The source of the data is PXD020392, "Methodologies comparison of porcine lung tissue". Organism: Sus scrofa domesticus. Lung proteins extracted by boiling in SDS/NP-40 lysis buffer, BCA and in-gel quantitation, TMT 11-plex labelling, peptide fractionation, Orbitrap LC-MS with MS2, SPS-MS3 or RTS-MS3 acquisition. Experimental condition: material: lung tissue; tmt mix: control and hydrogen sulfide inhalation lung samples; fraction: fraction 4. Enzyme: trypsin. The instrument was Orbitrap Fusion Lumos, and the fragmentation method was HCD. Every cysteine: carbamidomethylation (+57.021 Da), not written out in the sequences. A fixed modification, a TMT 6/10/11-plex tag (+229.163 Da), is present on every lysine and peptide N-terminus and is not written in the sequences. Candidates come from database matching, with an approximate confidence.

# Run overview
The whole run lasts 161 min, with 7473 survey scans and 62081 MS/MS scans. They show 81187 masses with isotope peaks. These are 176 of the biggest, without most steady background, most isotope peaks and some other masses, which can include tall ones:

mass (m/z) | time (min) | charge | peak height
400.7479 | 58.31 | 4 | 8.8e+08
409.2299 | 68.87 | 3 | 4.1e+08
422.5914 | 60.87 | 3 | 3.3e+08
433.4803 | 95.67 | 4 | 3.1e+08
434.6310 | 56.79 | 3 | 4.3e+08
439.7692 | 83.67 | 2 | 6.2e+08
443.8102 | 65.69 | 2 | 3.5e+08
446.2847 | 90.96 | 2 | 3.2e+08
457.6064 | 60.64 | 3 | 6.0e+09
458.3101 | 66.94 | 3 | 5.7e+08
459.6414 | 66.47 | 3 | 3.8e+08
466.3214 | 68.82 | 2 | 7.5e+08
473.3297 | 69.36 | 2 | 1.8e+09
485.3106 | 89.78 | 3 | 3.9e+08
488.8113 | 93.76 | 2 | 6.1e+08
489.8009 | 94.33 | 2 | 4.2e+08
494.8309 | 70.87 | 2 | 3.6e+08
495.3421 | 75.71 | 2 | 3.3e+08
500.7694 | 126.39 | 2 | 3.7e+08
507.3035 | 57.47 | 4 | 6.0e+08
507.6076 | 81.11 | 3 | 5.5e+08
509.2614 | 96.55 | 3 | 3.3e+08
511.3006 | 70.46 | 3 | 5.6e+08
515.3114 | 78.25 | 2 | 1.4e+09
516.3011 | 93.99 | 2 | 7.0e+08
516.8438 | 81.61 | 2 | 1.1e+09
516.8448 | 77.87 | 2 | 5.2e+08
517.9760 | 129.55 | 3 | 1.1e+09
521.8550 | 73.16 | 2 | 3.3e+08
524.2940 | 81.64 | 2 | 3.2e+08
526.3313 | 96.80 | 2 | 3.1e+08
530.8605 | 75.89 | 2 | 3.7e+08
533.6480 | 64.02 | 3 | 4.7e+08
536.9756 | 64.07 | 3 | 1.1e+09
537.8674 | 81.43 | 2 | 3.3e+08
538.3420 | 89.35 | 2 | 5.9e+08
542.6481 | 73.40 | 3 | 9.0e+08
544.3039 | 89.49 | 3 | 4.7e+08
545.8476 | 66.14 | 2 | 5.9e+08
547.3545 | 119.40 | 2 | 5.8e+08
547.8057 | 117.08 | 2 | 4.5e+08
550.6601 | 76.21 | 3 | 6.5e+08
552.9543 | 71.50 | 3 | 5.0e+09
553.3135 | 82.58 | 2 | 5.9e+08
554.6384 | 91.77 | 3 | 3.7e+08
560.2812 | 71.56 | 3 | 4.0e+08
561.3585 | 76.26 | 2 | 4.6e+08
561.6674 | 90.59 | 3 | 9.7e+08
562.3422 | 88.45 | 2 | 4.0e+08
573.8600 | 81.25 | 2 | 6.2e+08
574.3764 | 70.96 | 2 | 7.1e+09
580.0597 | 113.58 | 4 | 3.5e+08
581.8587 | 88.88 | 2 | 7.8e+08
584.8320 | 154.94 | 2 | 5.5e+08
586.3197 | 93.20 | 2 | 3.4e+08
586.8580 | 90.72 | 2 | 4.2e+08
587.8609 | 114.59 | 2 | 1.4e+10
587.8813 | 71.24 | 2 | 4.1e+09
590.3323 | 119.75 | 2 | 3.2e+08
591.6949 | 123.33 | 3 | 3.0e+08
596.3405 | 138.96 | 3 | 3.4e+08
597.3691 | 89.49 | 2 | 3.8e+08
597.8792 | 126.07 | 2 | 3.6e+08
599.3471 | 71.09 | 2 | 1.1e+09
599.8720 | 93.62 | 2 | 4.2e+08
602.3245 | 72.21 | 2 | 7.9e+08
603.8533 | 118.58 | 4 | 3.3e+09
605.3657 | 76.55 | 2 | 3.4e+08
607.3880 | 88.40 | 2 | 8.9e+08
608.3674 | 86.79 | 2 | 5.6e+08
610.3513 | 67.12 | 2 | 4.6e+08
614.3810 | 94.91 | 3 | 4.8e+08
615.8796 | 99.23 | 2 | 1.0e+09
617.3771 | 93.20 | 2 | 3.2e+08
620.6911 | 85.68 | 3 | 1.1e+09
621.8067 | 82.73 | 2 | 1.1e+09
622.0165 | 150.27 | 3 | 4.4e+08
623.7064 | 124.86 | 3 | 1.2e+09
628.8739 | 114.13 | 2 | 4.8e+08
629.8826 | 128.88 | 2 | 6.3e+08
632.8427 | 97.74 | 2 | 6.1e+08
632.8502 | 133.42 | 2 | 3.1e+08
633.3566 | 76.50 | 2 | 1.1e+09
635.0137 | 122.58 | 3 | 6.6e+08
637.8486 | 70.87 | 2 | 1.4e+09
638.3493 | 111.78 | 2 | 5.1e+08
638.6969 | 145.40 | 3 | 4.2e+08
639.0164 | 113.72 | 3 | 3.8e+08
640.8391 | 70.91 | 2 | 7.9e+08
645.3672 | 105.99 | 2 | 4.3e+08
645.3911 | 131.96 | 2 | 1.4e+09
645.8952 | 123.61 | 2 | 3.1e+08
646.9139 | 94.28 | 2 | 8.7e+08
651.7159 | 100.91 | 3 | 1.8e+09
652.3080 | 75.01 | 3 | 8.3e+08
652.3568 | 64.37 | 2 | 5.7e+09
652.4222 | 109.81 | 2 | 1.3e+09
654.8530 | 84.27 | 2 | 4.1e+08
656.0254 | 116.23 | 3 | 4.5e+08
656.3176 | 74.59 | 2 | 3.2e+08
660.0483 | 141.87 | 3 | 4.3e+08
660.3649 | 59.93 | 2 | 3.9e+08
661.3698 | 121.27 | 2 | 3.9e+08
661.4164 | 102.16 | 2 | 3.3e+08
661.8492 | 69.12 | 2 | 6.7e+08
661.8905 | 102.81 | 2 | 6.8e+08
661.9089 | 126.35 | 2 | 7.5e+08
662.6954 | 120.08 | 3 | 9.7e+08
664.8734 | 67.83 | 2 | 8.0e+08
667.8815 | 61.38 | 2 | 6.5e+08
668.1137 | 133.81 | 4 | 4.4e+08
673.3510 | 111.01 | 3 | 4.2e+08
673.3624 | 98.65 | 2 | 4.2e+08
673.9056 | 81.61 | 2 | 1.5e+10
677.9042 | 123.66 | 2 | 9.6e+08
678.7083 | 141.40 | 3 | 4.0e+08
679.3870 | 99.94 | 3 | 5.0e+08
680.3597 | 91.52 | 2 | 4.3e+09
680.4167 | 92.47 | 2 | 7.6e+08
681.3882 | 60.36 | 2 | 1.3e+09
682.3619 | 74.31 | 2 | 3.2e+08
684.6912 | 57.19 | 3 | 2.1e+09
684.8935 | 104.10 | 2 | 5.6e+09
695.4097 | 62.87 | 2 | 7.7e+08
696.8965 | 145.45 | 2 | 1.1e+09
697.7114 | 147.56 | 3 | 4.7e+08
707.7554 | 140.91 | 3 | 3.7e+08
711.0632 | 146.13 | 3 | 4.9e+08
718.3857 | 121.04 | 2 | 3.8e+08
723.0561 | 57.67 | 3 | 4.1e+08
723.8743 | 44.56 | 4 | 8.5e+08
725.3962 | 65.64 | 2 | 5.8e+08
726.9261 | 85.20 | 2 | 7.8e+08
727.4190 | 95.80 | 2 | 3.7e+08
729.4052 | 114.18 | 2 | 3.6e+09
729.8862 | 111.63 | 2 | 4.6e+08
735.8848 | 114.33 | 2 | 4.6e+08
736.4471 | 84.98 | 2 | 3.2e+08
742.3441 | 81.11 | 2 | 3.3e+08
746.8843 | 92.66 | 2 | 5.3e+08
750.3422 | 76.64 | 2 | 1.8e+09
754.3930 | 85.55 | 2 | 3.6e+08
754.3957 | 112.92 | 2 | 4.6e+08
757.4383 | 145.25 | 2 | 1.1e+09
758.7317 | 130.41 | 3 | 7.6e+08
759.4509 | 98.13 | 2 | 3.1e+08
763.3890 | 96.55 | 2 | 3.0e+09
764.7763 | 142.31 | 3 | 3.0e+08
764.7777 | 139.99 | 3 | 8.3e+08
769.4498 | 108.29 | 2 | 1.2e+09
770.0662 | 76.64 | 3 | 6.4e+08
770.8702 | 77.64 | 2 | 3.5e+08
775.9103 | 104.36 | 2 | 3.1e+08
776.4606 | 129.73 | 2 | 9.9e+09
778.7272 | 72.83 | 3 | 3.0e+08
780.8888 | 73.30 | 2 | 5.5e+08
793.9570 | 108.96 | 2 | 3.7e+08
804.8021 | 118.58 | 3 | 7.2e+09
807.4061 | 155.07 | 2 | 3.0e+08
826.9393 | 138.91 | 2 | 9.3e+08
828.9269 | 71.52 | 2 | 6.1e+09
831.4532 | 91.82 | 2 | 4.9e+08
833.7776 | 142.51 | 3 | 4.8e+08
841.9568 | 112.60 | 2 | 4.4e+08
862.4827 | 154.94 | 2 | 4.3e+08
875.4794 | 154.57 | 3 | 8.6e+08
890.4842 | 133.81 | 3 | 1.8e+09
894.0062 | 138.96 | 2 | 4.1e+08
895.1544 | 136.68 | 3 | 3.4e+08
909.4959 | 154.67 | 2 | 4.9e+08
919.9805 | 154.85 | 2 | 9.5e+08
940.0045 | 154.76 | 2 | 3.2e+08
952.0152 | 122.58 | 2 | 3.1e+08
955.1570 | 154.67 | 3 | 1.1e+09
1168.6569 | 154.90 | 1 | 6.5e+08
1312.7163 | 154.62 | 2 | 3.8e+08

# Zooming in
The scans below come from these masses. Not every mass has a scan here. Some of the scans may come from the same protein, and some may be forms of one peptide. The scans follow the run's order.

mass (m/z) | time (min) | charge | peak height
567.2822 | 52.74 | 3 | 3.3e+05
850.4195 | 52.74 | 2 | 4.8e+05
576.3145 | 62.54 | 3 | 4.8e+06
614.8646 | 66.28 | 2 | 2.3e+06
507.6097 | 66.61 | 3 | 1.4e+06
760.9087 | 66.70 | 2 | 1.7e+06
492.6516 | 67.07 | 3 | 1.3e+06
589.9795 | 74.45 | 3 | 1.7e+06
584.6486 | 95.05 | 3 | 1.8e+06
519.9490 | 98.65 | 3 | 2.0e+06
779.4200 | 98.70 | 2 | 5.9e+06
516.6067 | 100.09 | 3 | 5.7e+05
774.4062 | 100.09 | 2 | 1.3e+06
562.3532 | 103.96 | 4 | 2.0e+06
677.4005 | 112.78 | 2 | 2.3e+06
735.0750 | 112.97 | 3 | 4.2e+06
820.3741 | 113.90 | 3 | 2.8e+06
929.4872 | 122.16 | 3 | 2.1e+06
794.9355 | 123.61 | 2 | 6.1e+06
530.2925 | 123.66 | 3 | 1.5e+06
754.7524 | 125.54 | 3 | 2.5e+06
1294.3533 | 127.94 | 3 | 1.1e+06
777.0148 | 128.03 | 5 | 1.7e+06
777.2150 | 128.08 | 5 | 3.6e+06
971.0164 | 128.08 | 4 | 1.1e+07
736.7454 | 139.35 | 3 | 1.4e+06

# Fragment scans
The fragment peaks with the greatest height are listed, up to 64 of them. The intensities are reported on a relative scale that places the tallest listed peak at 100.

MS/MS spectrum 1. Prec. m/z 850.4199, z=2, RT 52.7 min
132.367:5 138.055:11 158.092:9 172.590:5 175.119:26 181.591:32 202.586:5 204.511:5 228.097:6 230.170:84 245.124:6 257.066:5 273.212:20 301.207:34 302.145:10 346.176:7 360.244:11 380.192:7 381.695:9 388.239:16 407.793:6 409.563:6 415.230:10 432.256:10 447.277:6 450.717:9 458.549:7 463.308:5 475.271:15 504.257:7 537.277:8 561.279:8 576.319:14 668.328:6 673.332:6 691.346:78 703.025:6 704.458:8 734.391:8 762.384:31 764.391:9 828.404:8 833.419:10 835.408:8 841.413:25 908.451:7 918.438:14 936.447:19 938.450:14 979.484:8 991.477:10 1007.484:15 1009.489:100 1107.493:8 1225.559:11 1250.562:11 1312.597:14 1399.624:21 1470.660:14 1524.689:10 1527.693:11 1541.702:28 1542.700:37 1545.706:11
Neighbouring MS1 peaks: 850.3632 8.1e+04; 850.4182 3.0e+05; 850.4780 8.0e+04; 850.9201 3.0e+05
Putative peptide: ASSTDASSASSSLGSR (confidence 0.99)
Protein: Chemerin-like receptor 1 (PTGDR2, A0A4X1VHU8)
Labelled peaks: 158.09 [y1-NH3]; 175.12 [y1]; 230.17 [whole tag]; 245.12 [y2-NH3]; 273.21 [a1]; 301.21 [b1]; 302.15 [y3-NH3]; 360.24 [a2]; 388.24 [b2]; 415.23 [y4-NH3]; 432.26 [y4]; 447.28 [a3]; 475.27 [b3]; 576.32 [b4]; 673.33 [b5-H2O]; 691.35 [b5]; 734.39 [a6]; 762.38 [b6]; 764.39 [y8]; 841.41 [parent-H2O^2]; 908.45 [a8]; 918.44 [b8-H2O]; 936.45 [b8]; 938.45 [y10]; 979.48 [a9]; 991.48 [y11-H2O]; 1007.48 [b9]; 1009.49 [y11]; 1107.49 [y12-NH3]; 1225.56 [y13]; 1250.56 [b12-H2O]; 1312.60 [y14]; 1399.62 [y15]

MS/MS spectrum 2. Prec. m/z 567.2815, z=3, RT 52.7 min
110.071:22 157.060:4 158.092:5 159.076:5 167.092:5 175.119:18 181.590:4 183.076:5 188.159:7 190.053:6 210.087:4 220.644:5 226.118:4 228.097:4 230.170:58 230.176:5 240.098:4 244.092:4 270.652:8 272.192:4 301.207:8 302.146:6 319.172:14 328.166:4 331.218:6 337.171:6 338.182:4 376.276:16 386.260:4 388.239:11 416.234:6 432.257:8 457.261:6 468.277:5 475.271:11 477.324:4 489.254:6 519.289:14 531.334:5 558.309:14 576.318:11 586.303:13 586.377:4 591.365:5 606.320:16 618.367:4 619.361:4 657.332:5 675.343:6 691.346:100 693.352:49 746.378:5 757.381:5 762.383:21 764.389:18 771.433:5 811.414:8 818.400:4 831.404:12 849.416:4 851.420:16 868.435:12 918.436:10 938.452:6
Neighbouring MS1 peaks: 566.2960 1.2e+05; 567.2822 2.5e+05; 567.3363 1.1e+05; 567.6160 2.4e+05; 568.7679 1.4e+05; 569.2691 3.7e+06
The same neutral mass as scan 1, at another charge and at about the same time. The peaks in common include scan 1's b3, b4, b5, b6, y1, y4, y8 and y10.
Putative peptide: ASSTDASSASSSLGSR (confidence 0.99)
Protein: Chemerin-like receptor 1 (PTGDR2, A0A4X1VHU8)
Labelled peaks: 158.09 [y1-NH3]; 159.08 [internal AS]; 175.12 [y1]; 230.17 [whole tag]; 301.21 [b1]; 302.15 [y3-NH3]; 319.17 [y3]; 388.24 [b2]; 432.26 [y4]; 457.26 [b3-H2O]; 475.27 [b3]; 519.29 [y5]; 558.31 [b4-H2O]; 576.32 [b4]; 606.32 [y6]; 675.34 [y7-H2O]; 691.35 [b5]; 693.35 [y7]; 746.38 [y8-H2O]; 762.38 [b6]; 764.39 [y8]; 831.40 [b7-H2O]; 849.42 [b7]; 851.42 [y9]; 918.44 [b8-H2O]; 938.45 [y10]

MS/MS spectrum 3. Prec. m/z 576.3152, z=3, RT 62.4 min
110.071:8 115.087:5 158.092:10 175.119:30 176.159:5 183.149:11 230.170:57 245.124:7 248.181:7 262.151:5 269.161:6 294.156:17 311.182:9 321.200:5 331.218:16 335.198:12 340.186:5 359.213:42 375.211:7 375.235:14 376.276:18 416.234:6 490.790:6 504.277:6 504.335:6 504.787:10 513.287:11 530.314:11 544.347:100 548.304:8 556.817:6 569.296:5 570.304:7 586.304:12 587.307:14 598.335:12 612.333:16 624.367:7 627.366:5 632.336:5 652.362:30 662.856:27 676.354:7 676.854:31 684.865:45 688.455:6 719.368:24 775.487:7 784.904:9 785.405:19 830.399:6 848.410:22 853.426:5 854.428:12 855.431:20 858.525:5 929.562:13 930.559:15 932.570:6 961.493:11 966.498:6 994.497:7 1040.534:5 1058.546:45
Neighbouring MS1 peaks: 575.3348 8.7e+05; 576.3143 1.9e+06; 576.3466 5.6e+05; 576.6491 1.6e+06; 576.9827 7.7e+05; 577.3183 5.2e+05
Putative peptide: EPGRPLESQELSR (confidence 0.99)
Protein: Ataxin 2 like (A0A8D1D2D9)
Labelled peaks: 158.09 [y1-NH3]; 175.12 [y1]; 230.17 [whole tag]; 245.12 [y2-NH3]; 262.15 [y2]; 311.18 [internal PGR]; 331.22 [a1]; 335.20 [b4^2]; 340.19 [internal PLE]; 359.21 [b1]; 375.21 [b5-NH3^2]; 375.24 [y3]; 504.28 [y4]; 504.79 [b7^2]; 513.29 [b3]; 548.30 [b8^2]; 612.33 [b9^2]; 632.34 [y5]; 652.36 [b4-NH3]; 676.35 [y12-NH3^2]; 676.85 [b10^2]; 684.87 [y12^2]; 719.37 [y6]; 830.40 [y7-H2O]; 848.41 [y7]; 961.49 [y8]; 1040.53 [y9-H2O]; 1058.55 [y9]

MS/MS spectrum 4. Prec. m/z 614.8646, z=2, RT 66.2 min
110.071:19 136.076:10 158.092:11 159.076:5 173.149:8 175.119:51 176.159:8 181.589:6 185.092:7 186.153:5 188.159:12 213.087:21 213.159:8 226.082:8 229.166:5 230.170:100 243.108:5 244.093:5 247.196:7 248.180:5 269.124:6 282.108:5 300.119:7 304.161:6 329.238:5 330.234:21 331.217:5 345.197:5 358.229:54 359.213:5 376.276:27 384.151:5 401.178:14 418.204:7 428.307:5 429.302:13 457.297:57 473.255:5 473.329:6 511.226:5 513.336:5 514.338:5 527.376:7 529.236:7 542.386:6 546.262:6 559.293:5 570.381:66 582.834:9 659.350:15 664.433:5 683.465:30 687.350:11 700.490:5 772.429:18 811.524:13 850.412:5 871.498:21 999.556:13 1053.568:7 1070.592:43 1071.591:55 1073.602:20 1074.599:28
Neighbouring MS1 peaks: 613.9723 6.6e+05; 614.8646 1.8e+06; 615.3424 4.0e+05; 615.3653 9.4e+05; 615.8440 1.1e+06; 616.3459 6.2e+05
Putative peptide: QVLLQNER (confidence 0.99)
Protein: KASH5-like coiled-coil domain-containing protein (IRAG2, A0A8D0U8N5)
Labelled peaks: 158.09 [y1-NH3]; 175.12 [y1]; 213.16 [internal VL]; 226.08 [internal NE-H2O]; 230.17 [whole tag]; 243.11 [internal QN]; 244.09 [internal NE]; 304.16 [y2]; 330.23 [a1]; 358.23 [b1]; 401.18 [y3-NH3]; 418.20 [y3]; 429.30 [a2]; 457.30 [b2]; 529.24 [y4-NH3]; 542.39 [a3]; 546.26 [y4]; 570.38 [b3]; 659.35 [y5]; 683.47 [b4]; 772.43 [y6]; 811.52 [b5]; 871.50 [y7]

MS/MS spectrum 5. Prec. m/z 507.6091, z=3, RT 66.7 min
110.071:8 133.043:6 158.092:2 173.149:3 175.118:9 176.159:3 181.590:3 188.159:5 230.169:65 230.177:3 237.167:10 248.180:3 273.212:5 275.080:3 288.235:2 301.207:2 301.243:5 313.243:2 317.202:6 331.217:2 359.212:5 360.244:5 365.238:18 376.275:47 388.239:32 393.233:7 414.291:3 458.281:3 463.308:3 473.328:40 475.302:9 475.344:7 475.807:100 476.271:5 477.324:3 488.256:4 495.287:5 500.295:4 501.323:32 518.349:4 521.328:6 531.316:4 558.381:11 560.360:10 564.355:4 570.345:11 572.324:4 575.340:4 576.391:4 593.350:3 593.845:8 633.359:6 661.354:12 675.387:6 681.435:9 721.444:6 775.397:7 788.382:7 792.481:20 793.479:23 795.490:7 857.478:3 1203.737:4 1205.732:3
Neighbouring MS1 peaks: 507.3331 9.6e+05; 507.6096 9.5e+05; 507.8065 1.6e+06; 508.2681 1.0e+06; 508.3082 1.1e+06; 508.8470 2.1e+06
Putative peptide: SALCNADSPK (confidence 0.99)
Protein: PDS5 cohesin associated factor A (A0A4X1V0H9)
Labelled peaks: 133.04 [immonium C(cam)]; 230.17 [whole tag]; 237.17 [y2^2]; 317.20 [b1]; 360.24 [a2]; 376.28 [y1]; 388.24 [b2]; 473.33 [y2]; 501.32 [b3]; 560.36 [y3]; 633.36 [a4]; 661.35 [b4]; 675.39 [y4]; 775.40 [b5]

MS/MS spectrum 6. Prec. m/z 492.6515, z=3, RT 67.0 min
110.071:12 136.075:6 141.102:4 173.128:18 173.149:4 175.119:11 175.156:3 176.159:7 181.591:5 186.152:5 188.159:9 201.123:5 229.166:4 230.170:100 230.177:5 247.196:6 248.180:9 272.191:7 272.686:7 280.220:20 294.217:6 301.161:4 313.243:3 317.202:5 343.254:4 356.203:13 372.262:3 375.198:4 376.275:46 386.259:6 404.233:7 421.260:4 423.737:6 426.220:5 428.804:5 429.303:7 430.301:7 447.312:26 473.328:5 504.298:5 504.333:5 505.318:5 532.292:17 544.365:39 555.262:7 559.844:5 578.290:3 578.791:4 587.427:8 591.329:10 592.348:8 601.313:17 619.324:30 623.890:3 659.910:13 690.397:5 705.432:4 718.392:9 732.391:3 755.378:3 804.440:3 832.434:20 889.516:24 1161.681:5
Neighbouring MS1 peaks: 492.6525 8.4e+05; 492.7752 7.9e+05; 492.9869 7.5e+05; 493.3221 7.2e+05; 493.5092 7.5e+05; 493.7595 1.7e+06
Putative peptide: KPSLSEK (confidence 0.98)
Protein: KASH5-like coiled-coil domain-containing protein (IRAG2, A0A8D0U8N5)
Labelled peaks: 230.17 [whole tag]; 294.22 [b1^2]; 376.28 [y1]; 386.26 [b3^2]; 505.32 [y2]; 587.43 [b1]; 592.35 [y3]; 705.43 [y4]; 889.52 [y6]

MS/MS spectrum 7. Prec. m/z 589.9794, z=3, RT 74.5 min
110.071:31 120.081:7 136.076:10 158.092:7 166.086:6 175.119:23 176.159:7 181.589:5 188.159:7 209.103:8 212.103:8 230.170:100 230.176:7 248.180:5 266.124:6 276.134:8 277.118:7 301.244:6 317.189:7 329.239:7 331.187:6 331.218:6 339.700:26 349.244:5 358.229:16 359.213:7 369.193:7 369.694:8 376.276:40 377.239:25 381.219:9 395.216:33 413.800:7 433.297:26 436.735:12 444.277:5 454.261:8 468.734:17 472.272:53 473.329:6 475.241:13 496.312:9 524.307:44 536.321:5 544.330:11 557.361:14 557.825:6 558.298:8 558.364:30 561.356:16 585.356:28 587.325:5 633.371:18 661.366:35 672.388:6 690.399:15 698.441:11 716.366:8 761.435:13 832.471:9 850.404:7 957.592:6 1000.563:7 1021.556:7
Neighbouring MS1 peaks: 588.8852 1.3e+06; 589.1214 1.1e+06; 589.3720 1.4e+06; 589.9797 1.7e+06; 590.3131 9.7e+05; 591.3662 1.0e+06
Putative peptide: FFHQM(ox)AAEQGK (confidence 0.99)
Protein: Proline dehydrogenase (LOC110256626, A0A4X1UN73)
Labelled peaks: 110.07 [immonium H]; 120.08 [immonium F]; 230.17 [whole tag]; 266.12 [internal HQ]; 331.19 [b3^2]; 349.24 [a1]; 376.28 [y1]; 377.24 [b1]; 381.22 [y5^2]; 395.22 [b4^2]; 433.30 [y2]; 468.73 [b5^2]; 496.31 [a2]; 524.31 [b2]; 544.33 [y3-NH3]; 561.36 [y3]; 633.37 [a3]; 661.37 [b3]; 672.39 [y4-H2O]; 690.40 [y4]; 761.44 [y5]; 832.47 [y6]

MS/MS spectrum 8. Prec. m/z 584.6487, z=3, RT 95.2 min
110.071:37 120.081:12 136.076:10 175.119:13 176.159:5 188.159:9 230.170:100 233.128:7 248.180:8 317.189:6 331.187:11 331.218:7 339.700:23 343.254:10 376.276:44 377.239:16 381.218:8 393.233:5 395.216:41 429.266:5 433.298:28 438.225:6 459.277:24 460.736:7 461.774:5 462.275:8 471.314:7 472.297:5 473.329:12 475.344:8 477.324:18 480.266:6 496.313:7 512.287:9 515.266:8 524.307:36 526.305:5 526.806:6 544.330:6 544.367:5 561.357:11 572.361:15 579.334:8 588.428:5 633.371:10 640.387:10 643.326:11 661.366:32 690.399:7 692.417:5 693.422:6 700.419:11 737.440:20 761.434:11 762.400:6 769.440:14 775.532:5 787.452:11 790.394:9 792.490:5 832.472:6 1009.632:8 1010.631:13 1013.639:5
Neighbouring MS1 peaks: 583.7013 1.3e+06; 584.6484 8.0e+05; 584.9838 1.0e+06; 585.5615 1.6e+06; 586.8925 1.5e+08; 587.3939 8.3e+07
Against scan 7, this peptide measures about 15.99 Da lighter. Shared peaks include scan 7's b4^2, y1, y2, y3, y4, y5, y5^2 and y6. Moved by the same mass, divided by the ion's charge: that scan's b5^2 to 460.74.
Putative peptide: FFHQMAAEQGK (confidence 0.99)
Protein: Proline dehydrogenase (LOC110256626, A0A4X1UN73)
Labelled peaks: 110.07 [immonium H]; 120.08 [immonium F]; 230.17 [whole tag]; 331.19 [b3^2]; 376.28 [y1]; 377.24 [b1]; 381.22 [y5^2]; 395.22 [b4^2]; 433.30 [y2]; 460.74 [b5^2]; 496.31 [a2]; 524.31 [b2]; 544.33 [y3-NH3]; 561.36 [y3]; 633.37 [a3]; 661.37 [b3]; 690.40 [y4]; 761.43 [y5]; 832.47 [y6]
Probable second peptide in the scan: TQIQSVEPYTK/3 at m/z 584.67, with 459.28 [b2]; 477.32 [y2]; 572.36 [b3]; 640.39 [y3]; 700.42 [b4]; 737.44 [y4]; 787.45 [b5]

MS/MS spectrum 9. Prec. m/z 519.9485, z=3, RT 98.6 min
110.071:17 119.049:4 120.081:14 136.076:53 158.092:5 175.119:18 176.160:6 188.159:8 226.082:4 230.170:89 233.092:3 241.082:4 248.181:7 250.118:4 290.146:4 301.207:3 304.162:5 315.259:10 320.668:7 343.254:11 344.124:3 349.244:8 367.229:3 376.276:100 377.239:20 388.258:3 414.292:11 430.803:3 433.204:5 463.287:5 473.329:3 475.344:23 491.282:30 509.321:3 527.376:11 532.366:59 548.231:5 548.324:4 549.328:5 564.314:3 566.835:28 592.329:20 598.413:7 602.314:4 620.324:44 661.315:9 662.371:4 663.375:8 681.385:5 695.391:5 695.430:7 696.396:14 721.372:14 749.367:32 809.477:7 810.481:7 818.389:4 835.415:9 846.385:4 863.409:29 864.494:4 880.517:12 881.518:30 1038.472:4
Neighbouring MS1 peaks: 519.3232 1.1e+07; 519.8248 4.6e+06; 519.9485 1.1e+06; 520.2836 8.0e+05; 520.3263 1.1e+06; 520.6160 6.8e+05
Putative peptide: FNEENYGVK (confidence 0.99)
Protein: Ataxin 2 like (A0A8D1D2D9)
Labelled peaks: 120.08 [immonium F]; 136.08 [immonium Y]; 230.17 [whole tag]; 349.24 [a1]; 376.28 [y1]; 377.24 [b1]; 463.29 [a2]; 475.34 [y2]; 491.28 [b2]; 532.37 [y3]; 592.33 [a3]; 602.31 [b3-H2O]; 620.32 [b3]; 695.43 [y4]; 721.37 [a4]; 749.37 [b4]; 809.48 [y5]; 810.48 [y5 M+1]; 835.42 [a5]; 846.39 [b5-NH3]; 863.41 [b5]

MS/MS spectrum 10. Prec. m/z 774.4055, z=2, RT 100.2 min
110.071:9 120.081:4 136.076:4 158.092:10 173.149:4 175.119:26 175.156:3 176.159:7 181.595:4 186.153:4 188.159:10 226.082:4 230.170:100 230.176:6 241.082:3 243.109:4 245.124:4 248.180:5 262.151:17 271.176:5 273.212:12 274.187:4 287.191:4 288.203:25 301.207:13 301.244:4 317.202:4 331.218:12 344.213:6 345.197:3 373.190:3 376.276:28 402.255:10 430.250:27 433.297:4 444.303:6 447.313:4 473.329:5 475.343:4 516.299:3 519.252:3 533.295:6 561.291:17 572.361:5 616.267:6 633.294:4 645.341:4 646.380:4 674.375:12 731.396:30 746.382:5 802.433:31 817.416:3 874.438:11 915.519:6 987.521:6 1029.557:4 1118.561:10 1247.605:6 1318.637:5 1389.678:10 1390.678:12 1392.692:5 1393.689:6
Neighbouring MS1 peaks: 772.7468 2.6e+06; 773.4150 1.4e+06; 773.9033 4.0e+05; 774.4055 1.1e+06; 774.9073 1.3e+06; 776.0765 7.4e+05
Putative peptide: AEMLGAINQESR (confidence 0.99)
Protein: KASH5-like coiled-coil domain-containing protein (IRAG2, A0A8D0U8N5)
Labelled peaks: 158.09 [y1-NH3]; 175.12 [y1]; 230.17 [whole tag]; 243.11 [internal NQ]; 245.12 [y2-NH3]; 262.15 [y2]; 273.21 [a1]; 301.21 [b1]; 373.19 [internal MLGA]; 402.26 [a2]; 430.25 [b2]; 519.25 [y4]; 533.30 [a3]; 561.29 [b3]; 616.27 [y5-NH3]; 633.29 [y5]; 646.38 [a4]; 674.38 [b4]; 731.40 [b5]; 746.38 [y6]; 802.43 [b6]; 817.42 [y7]; 874.44 [y8]; 915.52 [b7]; 987.52 [y9]; 1029.56 [b8]; 1118.56 [y10]; 1247.61 [y11]

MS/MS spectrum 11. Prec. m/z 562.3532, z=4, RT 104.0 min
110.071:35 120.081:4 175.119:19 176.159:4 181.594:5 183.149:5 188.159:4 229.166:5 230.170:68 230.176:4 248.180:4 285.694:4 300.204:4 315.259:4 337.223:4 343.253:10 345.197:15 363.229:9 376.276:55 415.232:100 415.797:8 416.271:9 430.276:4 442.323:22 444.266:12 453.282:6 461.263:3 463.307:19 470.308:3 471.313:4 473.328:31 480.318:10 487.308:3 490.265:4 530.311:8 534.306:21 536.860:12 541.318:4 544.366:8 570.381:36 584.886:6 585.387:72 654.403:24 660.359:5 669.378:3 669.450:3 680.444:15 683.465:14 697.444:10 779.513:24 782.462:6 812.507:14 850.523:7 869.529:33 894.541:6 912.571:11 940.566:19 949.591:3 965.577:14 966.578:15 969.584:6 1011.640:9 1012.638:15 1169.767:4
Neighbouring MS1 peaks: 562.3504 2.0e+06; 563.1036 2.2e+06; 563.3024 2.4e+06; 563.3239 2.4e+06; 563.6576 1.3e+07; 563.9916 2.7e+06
Putative peptide: LVQLEGAHPLEKPK (confidence 0.99)
Protein: Nucleolar complex protein 4 homolog (A0A480ZZB8)
Labelled peaks: 110.07 [immonium H]; 230.17 [whole tag]; 315.26 [a1]; 343.25 [b1]; 376.28 [y1]; 415.80 [y3^2]; 442.32 [b2]; 471.31 [y4-H2O^2]; 473.33 [y2]; 480.32 [y4^2]; 487.31 [internal EK]; 530.31 [b8-H2O^2]; 536.86 [y5^2]; 570.38 [b3]; 585.39 [y6^2]; 683.47 [b4]; 697.44 [internal PLEK]; 782.46 [y10^2]; 812.51 [b5]; 869.53 [b6]; 912.57 [a7]; 940.57 [b7]; 1169.77 [y6]

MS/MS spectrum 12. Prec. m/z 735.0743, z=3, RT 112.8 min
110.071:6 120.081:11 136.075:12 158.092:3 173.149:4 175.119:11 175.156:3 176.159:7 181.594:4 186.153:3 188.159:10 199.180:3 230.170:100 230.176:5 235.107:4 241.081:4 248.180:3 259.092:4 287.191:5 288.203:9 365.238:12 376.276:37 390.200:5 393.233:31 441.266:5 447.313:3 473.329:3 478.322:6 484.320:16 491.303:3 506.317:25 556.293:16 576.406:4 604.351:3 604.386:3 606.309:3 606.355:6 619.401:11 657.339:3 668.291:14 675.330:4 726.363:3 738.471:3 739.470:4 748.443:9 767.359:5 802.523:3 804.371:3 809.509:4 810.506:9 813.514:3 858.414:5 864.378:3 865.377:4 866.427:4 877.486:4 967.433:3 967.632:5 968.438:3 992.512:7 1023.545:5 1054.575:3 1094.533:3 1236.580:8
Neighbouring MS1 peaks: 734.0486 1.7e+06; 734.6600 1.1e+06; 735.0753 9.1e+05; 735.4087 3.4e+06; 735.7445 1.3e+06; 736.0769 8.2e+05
Putative peptide: YLIEEDEDAYKK (confidence 0.99)
Protein: Large ribosomal subunit protein uL18 (A0A8D0TQL2)
Labelled peaks: 136.08 [immonium Y]; 230.17 [whole tag]; 365.24 [a1]; 376.28 [y1]; 393.23 [b1]; 478.32 [a2]; 484.32 [y4^2]; 506.32 [b2]; 606.36 [y6^2]; 619.40 [b3]; 748.44 [b4]; 877.49 [b5]; 967.63 [y4]; 992.51 [b6]; 1236.58 [b8]
Probable second peptide in the scan: GPGDTSNFDDYEEEEIR/3 at m/z 734.66, with 175.12 [y1]; 288.20 [y2]; 441.27 [b3]; 556.29 [b4]; 657.34 [b5]; 675.33 [y5]; 804.37 [y6]; 858.41 [b7]; 967.43 [y7]

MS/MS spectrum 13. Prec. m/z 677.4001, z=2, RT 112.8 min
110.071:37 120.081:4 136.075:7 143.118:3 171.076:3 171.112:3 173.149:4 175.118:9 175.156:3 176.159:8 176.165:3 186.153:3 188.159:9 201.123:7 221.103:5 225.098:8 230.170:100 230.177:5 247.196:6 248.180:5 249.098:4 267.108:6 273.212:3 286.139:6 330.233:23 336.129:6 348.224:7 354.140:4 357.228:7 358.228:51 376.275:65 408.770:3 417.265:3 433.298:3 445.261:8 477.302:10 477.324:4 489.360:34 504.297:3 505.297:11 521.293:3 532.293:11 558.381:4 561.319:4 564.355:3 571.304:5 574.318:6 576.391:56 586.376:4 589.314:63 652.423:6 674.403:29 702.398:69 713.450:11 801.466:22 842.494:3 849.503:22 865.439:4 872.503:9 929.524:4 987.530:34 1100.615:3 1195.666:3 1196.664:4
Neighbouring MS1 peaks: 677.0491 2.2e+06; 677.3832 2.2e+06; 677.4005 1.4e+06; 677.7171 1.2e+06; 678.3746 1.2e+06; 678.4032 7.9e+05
Putative peptide: QFS(-h2o)QYIK (confidence 0.90)
Protein: Large ribosomal subunit protein uL18 (A0A8D0TQL2)
Labelled peaks: 120.08 [immonium F]; 136.08 [immonium Y]; 230.17 [whole tag]; 330.23 [a1]; 358.23 [b1]; 376.28 [y1]; 477.30 [a2]; 489.36 [y2]; 505.30 [b2]; 574.32 [b3]; 652.42 [y3]; 849.50 [y5]; 865.44 [b5]

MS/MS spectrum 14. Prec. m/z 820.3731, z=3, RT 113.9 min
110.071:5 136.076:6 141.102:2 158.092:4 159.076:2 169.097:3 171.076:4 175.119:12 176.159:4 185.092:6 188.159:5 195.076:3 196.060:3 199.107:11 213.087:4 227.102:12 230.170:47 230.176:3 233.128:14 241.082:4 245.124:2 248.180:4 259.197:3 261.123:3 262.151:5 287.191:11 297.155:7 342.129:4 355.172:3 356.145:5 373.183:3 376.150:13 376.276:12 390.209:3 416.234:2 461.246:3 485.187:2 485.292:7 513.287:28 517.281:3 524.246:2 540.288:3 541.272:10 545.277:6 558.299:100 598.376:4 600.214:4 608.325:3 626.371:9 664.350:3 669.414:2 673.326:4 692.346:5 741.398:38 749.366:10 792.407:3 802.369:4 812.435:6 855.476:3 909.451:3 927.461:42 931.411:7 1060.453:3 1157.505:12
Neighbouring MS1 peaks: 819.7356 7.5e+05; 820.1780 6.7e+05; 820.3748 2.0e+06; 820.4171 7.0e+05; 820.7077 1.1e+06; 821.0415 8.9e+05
Putative peptide: GPELDADPYDPEEEDPAQSR (confidence 0.99)
Protein: Nucleolar complex protein 4 homolog (A0A480ZZB8)
Labelled peaks: 136.08 [immonium Y]; 141.10 [internal PA-CO]; 158.09 [y1-NH3]; 169.10 [internal PA]; 175.12 [y1]; 185.09 [internal DP-CO]; 199.11 [internal PE-CO]; 213.09 [internal DP]; 227.10 [internal PE]; 230.17 [whole tag]; 233.13 [internal PY-CO]; 245.12 [y2-NH3]; 259.20 [a1]; 261.12 [internal PY]; 262.15 [y2]; 287.19 [b1]; 297.16 [internal PAQ]; 342.13 [internal DPE]; 356.15 [internal PEE]; 373.18 [y3-NH3]; 376.15 [internal DPY]; 390.21 [y3]; 461.25 [y4]; 485.19 [internal PEEE]; 485.29 [a3]; 513.29 [b3]; 540.29 [y5-H2O]; 541.27 [y5-NH3]; 558.30 [y5]; 598.38 [a4]; 600.21 [internal PEEED]; 626.37 [b4]; 673.33 [y6]; 741.40 [b5]; 802.37 [y7]; 812.44 [b6]; 909.45 [b7-H2O]; 927.46 [b7]; 931.41 [y8]; 1060.45 [y9]; 1157.51 [y10]

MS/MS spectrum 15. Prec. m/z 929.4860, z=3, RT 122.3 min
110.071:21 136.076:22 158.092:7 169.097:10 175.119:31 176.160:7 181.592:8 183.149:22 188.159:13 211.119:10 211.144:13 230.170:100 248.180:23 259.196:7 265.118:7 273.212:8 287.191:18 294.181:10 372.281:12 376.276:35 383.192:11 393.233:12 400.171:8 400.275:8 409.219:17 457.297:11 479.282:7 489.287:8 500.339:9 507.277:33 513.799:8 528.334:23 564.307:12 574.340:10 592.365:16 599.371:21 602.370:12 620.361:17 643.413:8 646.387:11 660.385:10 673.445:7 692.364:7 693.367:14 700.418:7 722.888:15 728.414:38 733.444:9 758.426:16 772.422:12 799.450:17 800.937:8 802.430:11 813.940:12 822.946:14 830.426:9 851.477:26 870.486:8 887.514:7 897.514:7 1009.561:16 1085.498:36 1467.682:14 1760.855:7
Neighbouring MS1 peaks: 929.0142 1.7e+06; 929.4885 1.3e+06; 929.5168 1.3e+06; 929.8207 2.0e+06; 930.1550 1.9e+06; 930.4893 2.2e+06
Putative peptide: GLGAAEAARPPVPAVDFGNTQEAYR (confidence 0.99)
Protein: Proline dehydrogenase (LOC110256626, A0A4X1UN73)
Labelled peaks: 136.08 [immonium Y]; 158.09 [y1-NH3]; 175.12 [y1]; 230.17 [whole tag]; 259.20 [a1]; 287.19 [b1]; 294.18 [internal PPV]; 372.28 [a2]; 383.19 [internal PAVD]; 400.28 [b2]; 409.22 [y3]; 457.30 [b3]; 500.34 [a4]; 513.80 [b9^2]; 528.33 [b4]; 599.37 [b5]; 660.39 [b12^2]; 700.42 [a6]; 728.41 [b6]; 799.45 [b7]; 851.48 [b16^2]; 870.49 [b8]; 1009.56 [b9-NH3]; 1085.50 [y9]; 1467.68 [y13]; 1760.86 [y16]

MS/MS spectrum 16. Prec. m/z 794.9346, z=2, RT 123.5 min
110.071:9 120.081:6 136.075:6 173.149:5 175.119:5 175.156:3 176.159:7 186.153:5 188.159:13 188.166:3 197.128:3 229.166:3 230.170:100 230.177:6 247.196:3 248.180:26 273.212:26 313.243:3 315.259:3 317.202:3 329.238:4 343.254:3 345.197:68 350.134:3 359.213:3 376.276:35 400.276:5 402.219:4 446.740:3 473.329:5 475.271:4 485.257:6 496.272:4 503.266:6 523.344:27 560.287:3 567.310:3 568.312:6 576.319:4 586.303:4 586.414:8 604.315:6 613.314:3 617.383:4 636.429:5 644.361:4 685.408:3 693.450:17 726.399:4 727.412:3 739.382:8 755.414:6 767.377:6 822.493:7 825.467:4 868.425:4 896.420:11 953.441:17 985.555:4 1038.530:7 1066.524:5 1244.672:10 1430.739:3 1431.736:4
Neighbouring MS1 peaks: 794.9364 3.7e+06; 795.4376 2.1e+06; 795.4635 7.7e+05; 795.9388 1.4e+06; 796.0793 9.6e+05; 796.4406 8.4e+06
Putative peptide: N(deam)GTTYEGIFK (confidence 0.99)
Protein: Ataxin 2 like (A0A8D1D2D9)
Labelled peaks: 120.08 [immonium F]; 136.08 [immonium Y]; 230.17 [whole tag]; 317.20 [a1]; 345.20 [b1]; 350.13 [internal YEG]; 376.28 [y1]; 402.22 [b2]; 475.27 [a3]; 485.26 [b3-H2O]; 503.27 [b3]; 523.34 [y2]; 576.32 [a4]; 586.30 [b4-H2O]; 604.32 [b4]; 636.43 [y3]; 693.45 [y4]; 739.38 [a5]; 767.38 [b5]; 822.49 [y5]; 868.43 [a6]; 896.42 [b6]; 953.44 [b7]; 985.56 [y6]; 1038.53 [a8]; 1066.52 [b8]; 1244.67 [y9]

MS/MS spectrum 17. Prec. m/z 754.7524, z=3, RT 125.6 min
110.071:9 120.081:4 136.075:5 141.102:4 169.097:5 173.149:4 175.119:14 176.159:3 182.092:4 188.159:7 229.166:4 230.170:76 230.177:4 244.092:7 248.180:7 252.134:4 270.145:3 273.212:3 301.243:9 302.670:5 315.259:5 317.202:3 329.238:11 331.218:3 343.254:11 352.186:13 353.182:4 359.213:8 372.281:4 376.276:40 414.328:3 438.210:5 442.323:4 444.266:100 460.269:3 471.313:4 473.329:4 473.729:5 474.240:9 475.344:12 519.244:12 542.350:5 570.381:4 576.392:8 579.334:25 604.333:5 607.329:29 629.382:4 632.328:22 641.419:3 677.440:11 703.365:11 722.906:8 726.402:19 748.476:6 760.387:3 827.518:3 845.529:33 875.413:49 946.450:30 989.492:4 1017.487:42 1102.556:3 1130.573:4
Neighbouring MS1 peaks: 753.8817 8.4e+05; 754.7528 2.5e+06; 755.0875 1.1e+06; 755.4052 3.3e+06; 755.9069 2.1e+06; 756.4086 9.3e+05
Putative peptide: ECIAGDAAISSLPATTVK (confidence 0.99)
Protein: KASH5-like coiled-coil domain-containing protein (IRAG2, A0A8D0U8N5)
Labelled peaks: 230.17 [whole tag]; 244.09 [internal AGD]; 252.13 [internal PAT-H2O]; 270.15 [internal PAT]; 331.22 [a1]; 359.21 [b1]; 376.28 [y1]; 475.34 [y2]; 519.24 [b2]; 576.39 [y3]; 604.33 [a3]; 632.33 [b3]; 677.44 [y4]; 703.37 [b4]; 748.48 [y5]; 760.39 [b5]; 827.52 [y6-H2O]; 845.53 [y6]; 875.41 [b6]; 946.45 [b7]; 989.49 [a8]; 1017.49 [b8]; 1130.57 [b9]

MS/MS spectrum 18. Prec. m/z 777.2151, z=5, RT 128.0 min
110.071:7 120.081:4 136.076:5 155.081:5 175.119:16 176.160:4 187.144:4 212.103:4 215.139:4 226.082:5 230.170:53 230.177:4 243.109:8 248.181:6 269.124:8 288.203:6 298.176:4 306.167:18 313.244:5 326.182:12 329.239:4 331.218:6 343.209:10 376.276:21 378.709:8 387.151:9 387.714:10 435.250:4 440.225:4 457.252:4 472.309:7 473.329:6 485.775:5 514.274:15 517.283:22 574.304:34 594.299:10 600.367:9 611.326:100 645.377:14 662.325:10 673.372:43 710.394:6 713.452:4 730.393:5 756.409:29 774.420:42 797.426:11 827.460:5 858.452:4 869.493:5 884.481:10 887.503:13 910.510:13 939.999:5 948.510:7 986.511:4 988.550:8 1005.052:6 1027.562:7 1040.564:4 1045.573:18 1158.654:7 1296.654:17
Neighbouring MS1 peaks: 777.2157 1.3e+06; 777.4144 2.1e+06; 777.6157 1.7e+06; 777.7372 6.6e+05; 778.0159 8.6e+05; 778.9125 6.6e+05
Putative peptide: TADGVTLTGINQTGDQALQNKPSSDLSVPGNPAR as its M+1 isotope (confidence 0.98)
Protein: Protein kinase C and casein kinase substrate in neurons 2 (PACSIN2, A0A8D1LYW3)
Labelled peaks: 155.08 [internal PG]; 175.12 [y1]; 187.14 [internal TL-CO]; 212.10 [internal NP]; 215.14 [internal TL]; 230.17 [whole tag]; 243.11 [internal NQ]; 269.12 [internal PGN]; 306.17 [y6^2]; 326.18 [y3-NH3]; 331.22 [b1]; 343.21 [y3]; 387.15 [internal PSSD]; 440.23 [y4-NH3]; 457.25 [y4]; 472.31 [internal NK]; 514.27 [y5]; 517.28 [b3]; 574.30 [b4]; 594.30 [y6-NH3]; 600.37 [internal QNK]; 611.33 [y6]; 645.38 [a5]; 673.37 [b5]; 710.39 [y7]; 713.45 [internal LQNK]; 756.41 [b6-H2O]; 774.42 [b6]; 797.43 [y8]; 827.46 [y14^2]; 869.49 [b7-H2O]; 884.48 [y15^2]; 887.50 [b7]; 910.51 [y9]; 940.00 [y16-NH3^2]; 948.51 [y16^2]; 988.55 [b8]; 1005.05 [y17^2]; 1027.56 [b9-H2O]; 1040.56 [y18^2]; 1045.57 [b9]; 1158.65 [b10]; 1296.65 [y13]

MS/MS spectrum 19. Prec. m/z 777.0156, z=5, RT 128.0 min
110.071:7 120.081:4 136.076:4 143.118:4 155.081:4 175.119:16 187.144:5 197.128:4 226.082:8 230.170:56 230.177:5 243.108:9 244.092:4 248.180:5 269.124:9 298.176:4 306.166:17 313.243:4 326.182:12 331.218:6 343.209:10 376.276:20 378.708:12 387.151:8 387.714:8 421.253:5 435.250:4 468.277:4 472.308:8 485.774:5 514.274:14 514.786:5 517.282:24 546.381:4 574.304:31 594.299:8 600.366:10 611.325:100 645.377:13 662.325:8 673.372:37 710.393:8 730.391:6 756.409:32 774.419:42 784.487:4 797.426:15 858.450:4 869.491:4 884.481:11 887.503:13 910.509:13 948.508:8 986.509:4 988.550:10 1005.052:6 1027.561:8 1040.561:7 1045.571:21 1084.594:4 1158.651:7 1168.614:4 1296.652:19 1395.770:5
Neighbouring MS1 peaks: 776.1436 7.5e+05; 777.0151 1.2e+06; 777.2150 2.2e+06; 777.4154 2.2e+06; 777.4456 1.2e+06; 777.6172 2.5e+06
Putative peptide: TADGVTLTGINQTGDQALQNKPSSDLSVPGNPAR (confidence 0.99)
Protein: Protein kinase C and casein kinase substrate in neurons 2 (PACSIN2, A0A8D1LYW3)
Labelled peaks: 155.08 [internal PG]; 175.12 [y1]; 197.13 [internal VP]; 230.17 [whole tag]; 243.11 [internal NQ]; 244.09 [internal DQ]; 269.12 [internal PGN]; 306.17 [y6^2]; 326.18 [y3-NH3]; 331.22 [b1]; 343.21 [y3]; 387.15 [internal PSSD]; 472.31 [internal NK]; 514.27 [y5]; 517.28 [b3]; 574.30 [b4]; 594.30 [y6-NH3]; 600.37 [internal QNK]; 611.33 [y6]; 645.38 [a5]; 673.37 [b5]; 710.39 [y7]; 756.41 [b6-H2O]; 774.42 [b6]; 797.43 [y8]; 869.49 [b7-H2O]; 884.48 [y15^2]; 887.50 [b7]; 910.51 [y9]; 948.51 [y16^2]; 988.55 [b8]; 1005.05 [y17^2]; 1027.56 [b9-H2O]; 1040.56 [y18^2]; 1045.57 [b9]; 1158.65 [b10]; 1296.65 [y13]

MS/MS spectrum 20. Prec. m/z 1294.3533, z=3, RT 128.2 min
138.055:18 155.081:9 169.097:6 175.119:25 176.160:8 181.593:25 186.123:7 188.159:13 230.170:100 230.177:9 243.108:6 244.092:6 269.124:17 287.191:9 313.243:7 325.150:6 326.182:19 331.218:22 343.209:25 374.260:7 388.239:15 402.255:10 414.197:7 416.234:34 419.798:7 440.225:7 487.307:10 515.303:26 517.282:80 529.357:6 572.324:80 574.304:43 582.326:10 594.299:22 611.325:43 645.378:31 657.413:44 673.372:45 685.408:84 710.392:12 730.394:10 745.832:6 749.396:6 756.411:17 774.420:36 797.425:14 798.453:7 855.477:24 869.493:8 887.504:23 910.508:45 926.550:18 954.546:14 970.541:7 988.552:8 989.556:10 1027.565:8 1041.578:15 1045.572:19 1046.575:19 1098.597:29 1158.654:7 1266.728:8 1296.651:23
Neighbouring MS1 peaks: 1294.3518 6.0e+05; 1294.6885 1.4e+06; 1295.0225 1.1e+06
Same neutral mass as scan 19, in a different charge state and at about the same time. Shared peaks include scan 19's b10, y1, y3, y6, y7, y8, y9 and y13.
Putative peptide: TADGVTLTGINQTGDQALQNKPSSDLSVPGNPAR (confidence 0.99)
Protein: Protein kinase C and casein kinase substrate in neurons 2 (PACSIN2, A0A8D1LYW3)
Labelled peaks: 155.08 [internal PG]; 169.10 [internal PA]; 175.12 [y1]; 230.17 [whole tag]; 243.11 [internal NQ]; 244.09 [internal DQ]; 269.12 [internal PGN]; 326.18 [y3-NH3]; 331.22 [b1]; 343.21 [y3]; 374.26 [a2]; 402.26 [b2]; 440.23 [y4-NH3]; 517.28 [b3]; 574.30 [b4]; 594.30 [y6-NH3]; 611.33 [y6]; 645.38 [a5]; 673.37 [b5]; 710.39 [y7]; 756.41 [b6-H2O]; 774.42 [b6]; 797.43 [y8]; 869.49 [b7-H2O]; 887.50 [b7]; 910.51 [y9]; 970.54 [b8-H2O]; 988.55 [b8]; 989.56 [b8 M+1]; 1027.57 [b9-H2O]; 1045.57 [b9]; 1046.58 [b9 M+1]; 1158.65 [b10]; 1296.65 [y13]

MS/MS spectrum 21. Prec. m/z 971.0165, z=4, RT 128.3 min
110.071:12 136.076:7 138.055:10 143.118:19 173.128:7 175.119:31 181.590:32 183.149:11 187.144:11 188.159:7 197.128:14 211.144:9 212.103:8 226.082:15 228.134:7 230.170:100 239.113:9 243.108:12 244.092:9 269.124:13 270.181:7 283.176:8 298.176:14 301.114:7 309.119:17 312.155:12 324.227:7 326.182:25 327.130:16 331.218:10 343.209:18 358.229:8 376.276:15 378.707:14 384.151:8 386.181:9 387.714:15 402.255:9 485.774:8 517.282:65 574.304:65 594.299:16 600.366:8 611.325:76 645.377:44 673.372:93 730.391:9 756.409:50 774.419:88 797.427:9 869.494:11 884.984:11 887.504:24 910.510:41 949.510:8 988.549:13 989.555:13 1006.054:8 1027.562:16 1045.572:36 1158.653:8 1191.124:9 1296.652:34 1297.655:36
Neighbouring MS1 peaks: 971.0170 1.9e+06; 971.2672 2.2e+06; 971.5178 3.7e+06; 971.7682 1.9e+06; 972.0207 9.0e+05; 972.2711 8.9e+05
The same neutral mass as scan 20, in a different charge state and at about the same time. The peaks in common include scan 20's b9, b10, y1, y3, y6, y8, y9 and y13.
Putative peptide: TADGVTLTGINQTGDQALQNKPSSDLSVPGNPAR (confidence 0.90)
Protein: Protein kinase C and casein kinase substrate in neurons 2 (PACSIN2, A0A8D1LYW3)
Labelled peaks: 175.12 [y1]; 197.13 [internal VP]; 212.10 [internal NP]; 228.13 [internal IN]; 230.17 [whole tag]; 243.11 [internal NQ]; 244.09 [internal DQ]; 269.12 [internal PGN]; 301.11 [internal GDQ]; 326.18 [y3-NH3]; 331.22 [b1]; 343.21 [y3]; 402.26 [b2]; 517.28 [b3]; 574.30 [b4]; 594.30 [y6-NH3]; 600.37 [internal QNK]; 611.33 [y6]; 645.38 [a5]; 673.37 [b5]; 756.41 [b6-H2O]; 774.42 [b6]; 797.43 [y8]; 869.49 [b7-H2O]; 887.50 [b7]; 910.51 [y9]; 988.55 [b8]; 989.56 [b8 M+1]; 1027.56 [b9-H2O]; 1045.57 [b9]; 1158.65 [b10]; 1296.65 [y13]; 1297.66 [y13 M+1]

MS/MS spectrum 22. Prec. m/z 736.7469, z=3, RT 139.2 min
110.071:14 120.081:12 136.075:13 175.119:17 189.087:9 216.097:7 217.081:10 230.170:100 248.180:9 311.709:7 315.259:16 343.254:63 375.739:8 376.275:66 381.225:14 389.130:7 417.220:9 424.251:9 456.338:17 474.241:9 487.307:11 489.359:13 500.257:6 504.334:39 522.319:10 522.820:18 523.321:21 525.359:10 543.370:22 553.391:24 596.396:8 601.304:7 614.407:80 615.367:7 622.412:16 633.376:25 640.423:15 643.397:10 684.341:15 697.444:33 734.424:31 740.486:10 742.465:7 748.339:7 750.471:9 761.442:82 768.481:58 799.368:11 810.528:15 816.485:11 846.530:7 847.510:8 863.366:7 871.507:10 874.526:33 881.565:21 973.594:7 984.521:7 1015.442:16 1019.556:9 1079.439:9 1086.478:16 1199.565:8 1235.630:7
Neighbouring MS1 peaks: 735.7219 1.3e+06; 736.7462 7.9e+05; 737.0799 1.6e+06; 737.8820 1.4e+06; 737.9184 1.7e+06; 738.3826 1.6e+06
Putative peptide: LLSAM(ox)LVSEGDLTEQK (confidence 0.99)
Protein: PDS5 cohesin associated factor A (A0A4X1V0H9)
Labelled peaks: 189.09 [internal SE-CO]; 217.08 [internal SE]; 230.17 [whole tag]; 315.26 [a1]; 343.25 [b1]; 376.28 [y1]; 389.13 [internal SEGD]; 456.34 [b2]; 487.31 [y2-NH3]; 504.33 [y2]; 525.36 [b3-H2O]; 543.37 [b3]; 596.40 [b4-H2O]; 614.41 [b4]; 615.37 [y3-H2O]; 633.38 [y3]; 697.44 [b5-CH4SO]; 734.42 [y4]; 761.44 [b5]; 810.53 [b6-CH4SO]; 846.53 [a6]; 847.51 [y5]; 874.53 [b6]; 973.59 [b7]; 1019.56 [y7]; 1235.63 [y9]
Probable second peptide in the scan: IPLSQLLASEDM(ox)TM(ox)NQR/3 at m/z 736.71, with 175.12 [y1]; 417.22 [y3]; 553.39 [b3]; 640.42 [b4]; 768.48 [b5]; 881.57 [b6]

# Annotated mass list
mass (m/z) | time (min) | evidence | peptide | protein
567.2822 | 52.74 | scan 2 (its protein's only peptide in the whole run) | ASSTDASSASSSLGSR | PTGDR2 (rests on one peptide)
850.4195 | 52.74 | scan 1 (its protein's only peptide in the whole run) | ASSTDASSASSSLGSR | PTGDR2 (rests on one peptide)
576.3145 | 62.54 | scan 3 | EPGRPLESQELSR | Ataxin 2 like (A0A8D1D2D9)
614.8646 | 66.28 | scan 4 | QVLLQNER | IRAG2
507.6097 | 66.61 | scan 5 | SALCNADSPK | PDS5 cohesin associated factor A (A0A4X1V0H9)
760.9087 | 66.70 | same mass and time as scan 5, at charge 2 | SALCNADSPK | PDS5 cohesin associated factor A (A0A4X1V0H9)
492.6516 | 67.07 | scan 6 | KPSLSEK | IRAG2
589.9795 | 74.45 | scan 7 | FFHQM(ox)AAEQGK | Proline dehydrogenase (A0A4X1UN73)
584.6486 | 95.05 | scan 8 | FFHQMAAEQGK | Proline dehydrogenase (A0A4X1UN73)
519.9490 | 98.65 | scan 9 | FNEENYGVK | Ataxin 2 like (A0A8D1D2D9)
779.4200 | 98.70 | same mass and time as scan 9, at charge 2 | FNEENYGVK | Ataxin 2 like (A0A8D1D2D9)
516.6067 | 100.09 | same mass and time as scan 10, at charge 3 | AEMLGAINQESR | IRAG2
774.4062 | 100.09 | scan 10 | AEMLGAINQESR | IRAG2
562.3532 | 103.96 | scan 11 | LVQLEGAHPLEKPK | Nucleolar complex protein 4 homolog (A0A480ZZB8)
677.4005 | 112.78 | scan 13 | QFS(-h2o)QYIK | Large ribosomal subunit protein uL18 (A0A8D0TQL2)
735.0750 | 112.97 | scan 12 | YLIEEDEDAYKK | Large ribosomal subunit protein uL18 (A0A8D0TQL2)
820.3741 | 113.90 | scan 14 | GPELDADPYDPEEEDPAQSR | Nucleolar complex protein 4 homolog (A0A480ZZB8)
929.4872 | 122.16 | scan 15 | GLGAAEAARPPVPAVDFGNTQEAYR | Proline dehydrogenase (A0A4X1UN73)
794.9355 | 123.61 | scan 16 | N(deam)GTTYEGIFK | Ataxin 2 like (A0A8D1D2D9)
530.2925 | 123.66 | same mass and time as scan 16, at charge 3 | N(deam)GTTYEGIFK | Ataxin 2 like (A0A8D1D2D9)
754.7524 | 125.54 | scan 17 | ECIAGDAAISSLPATTVK | IRAG2
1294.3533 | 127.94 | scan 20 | TADGVTLTGINQTGDQALQNKPSSDLSVPGNPAR | PACSIN2
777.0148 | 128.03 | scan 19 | TADGVTLTGINQTGDQALQNKPSSDLSVPGNPAR | PACSIN2
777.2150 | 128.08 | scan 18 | TADGVTLTGINQTGDQALQNKPSSDLSVPGNPAR as its M+1 isotope | PACSIN2
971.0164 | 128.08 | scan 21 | TADGVTLTGINQTGDQALQNKPSSDLSVPGNPAR | PACSIN2
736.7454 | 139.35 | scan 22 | LLSAM(ox)LVSEGDLTEQK | PDS5 cohesin associated factor A (A0A4X1V0H9)

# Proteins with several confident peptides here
- Scans 3, 9 and 16: 3 peptides of Ataxin 2 like (A0A8D1D2D9). These scans cover residues 142-151, 260-268 and 569-581 of its 1132 residues.
- Scans 4, 6, 10 and 17: 4 peptides of KASH5-like coiled-coil domain-containing protein (IRAG2, A0A8D0U8N5). These scans cover residues 1074-1091, 1193-1204, 1235-1242 and 1355-1361 of its 1453 residues.
- Scans 5 and 22: 2 peptides of PDS5 cohesin associated factor A (A0A4X1V0H9). These scans cover residues 863-878 and 1090-1099 of its 1357 residues.
- Scans 7, 8 and 15: 2 peptides of Proline dehydrogenase (LOC110256626, A0A4X1UN73). These scans cover residues 39-63 and 257-267 of its 600 residues.
- Scans 11 and 14: 2 peptides of Nucleolar complex protein 4 homolog (A0A480ZZB8). These scans cover residues 125-138 and 410-429 of its 516 residues.
- Scans 12 and 13: 2 peptides of Large ribosomal subunit protein uL18 (A0A8D0TQL2). These scans cover residues 210-228 of its 337 residues.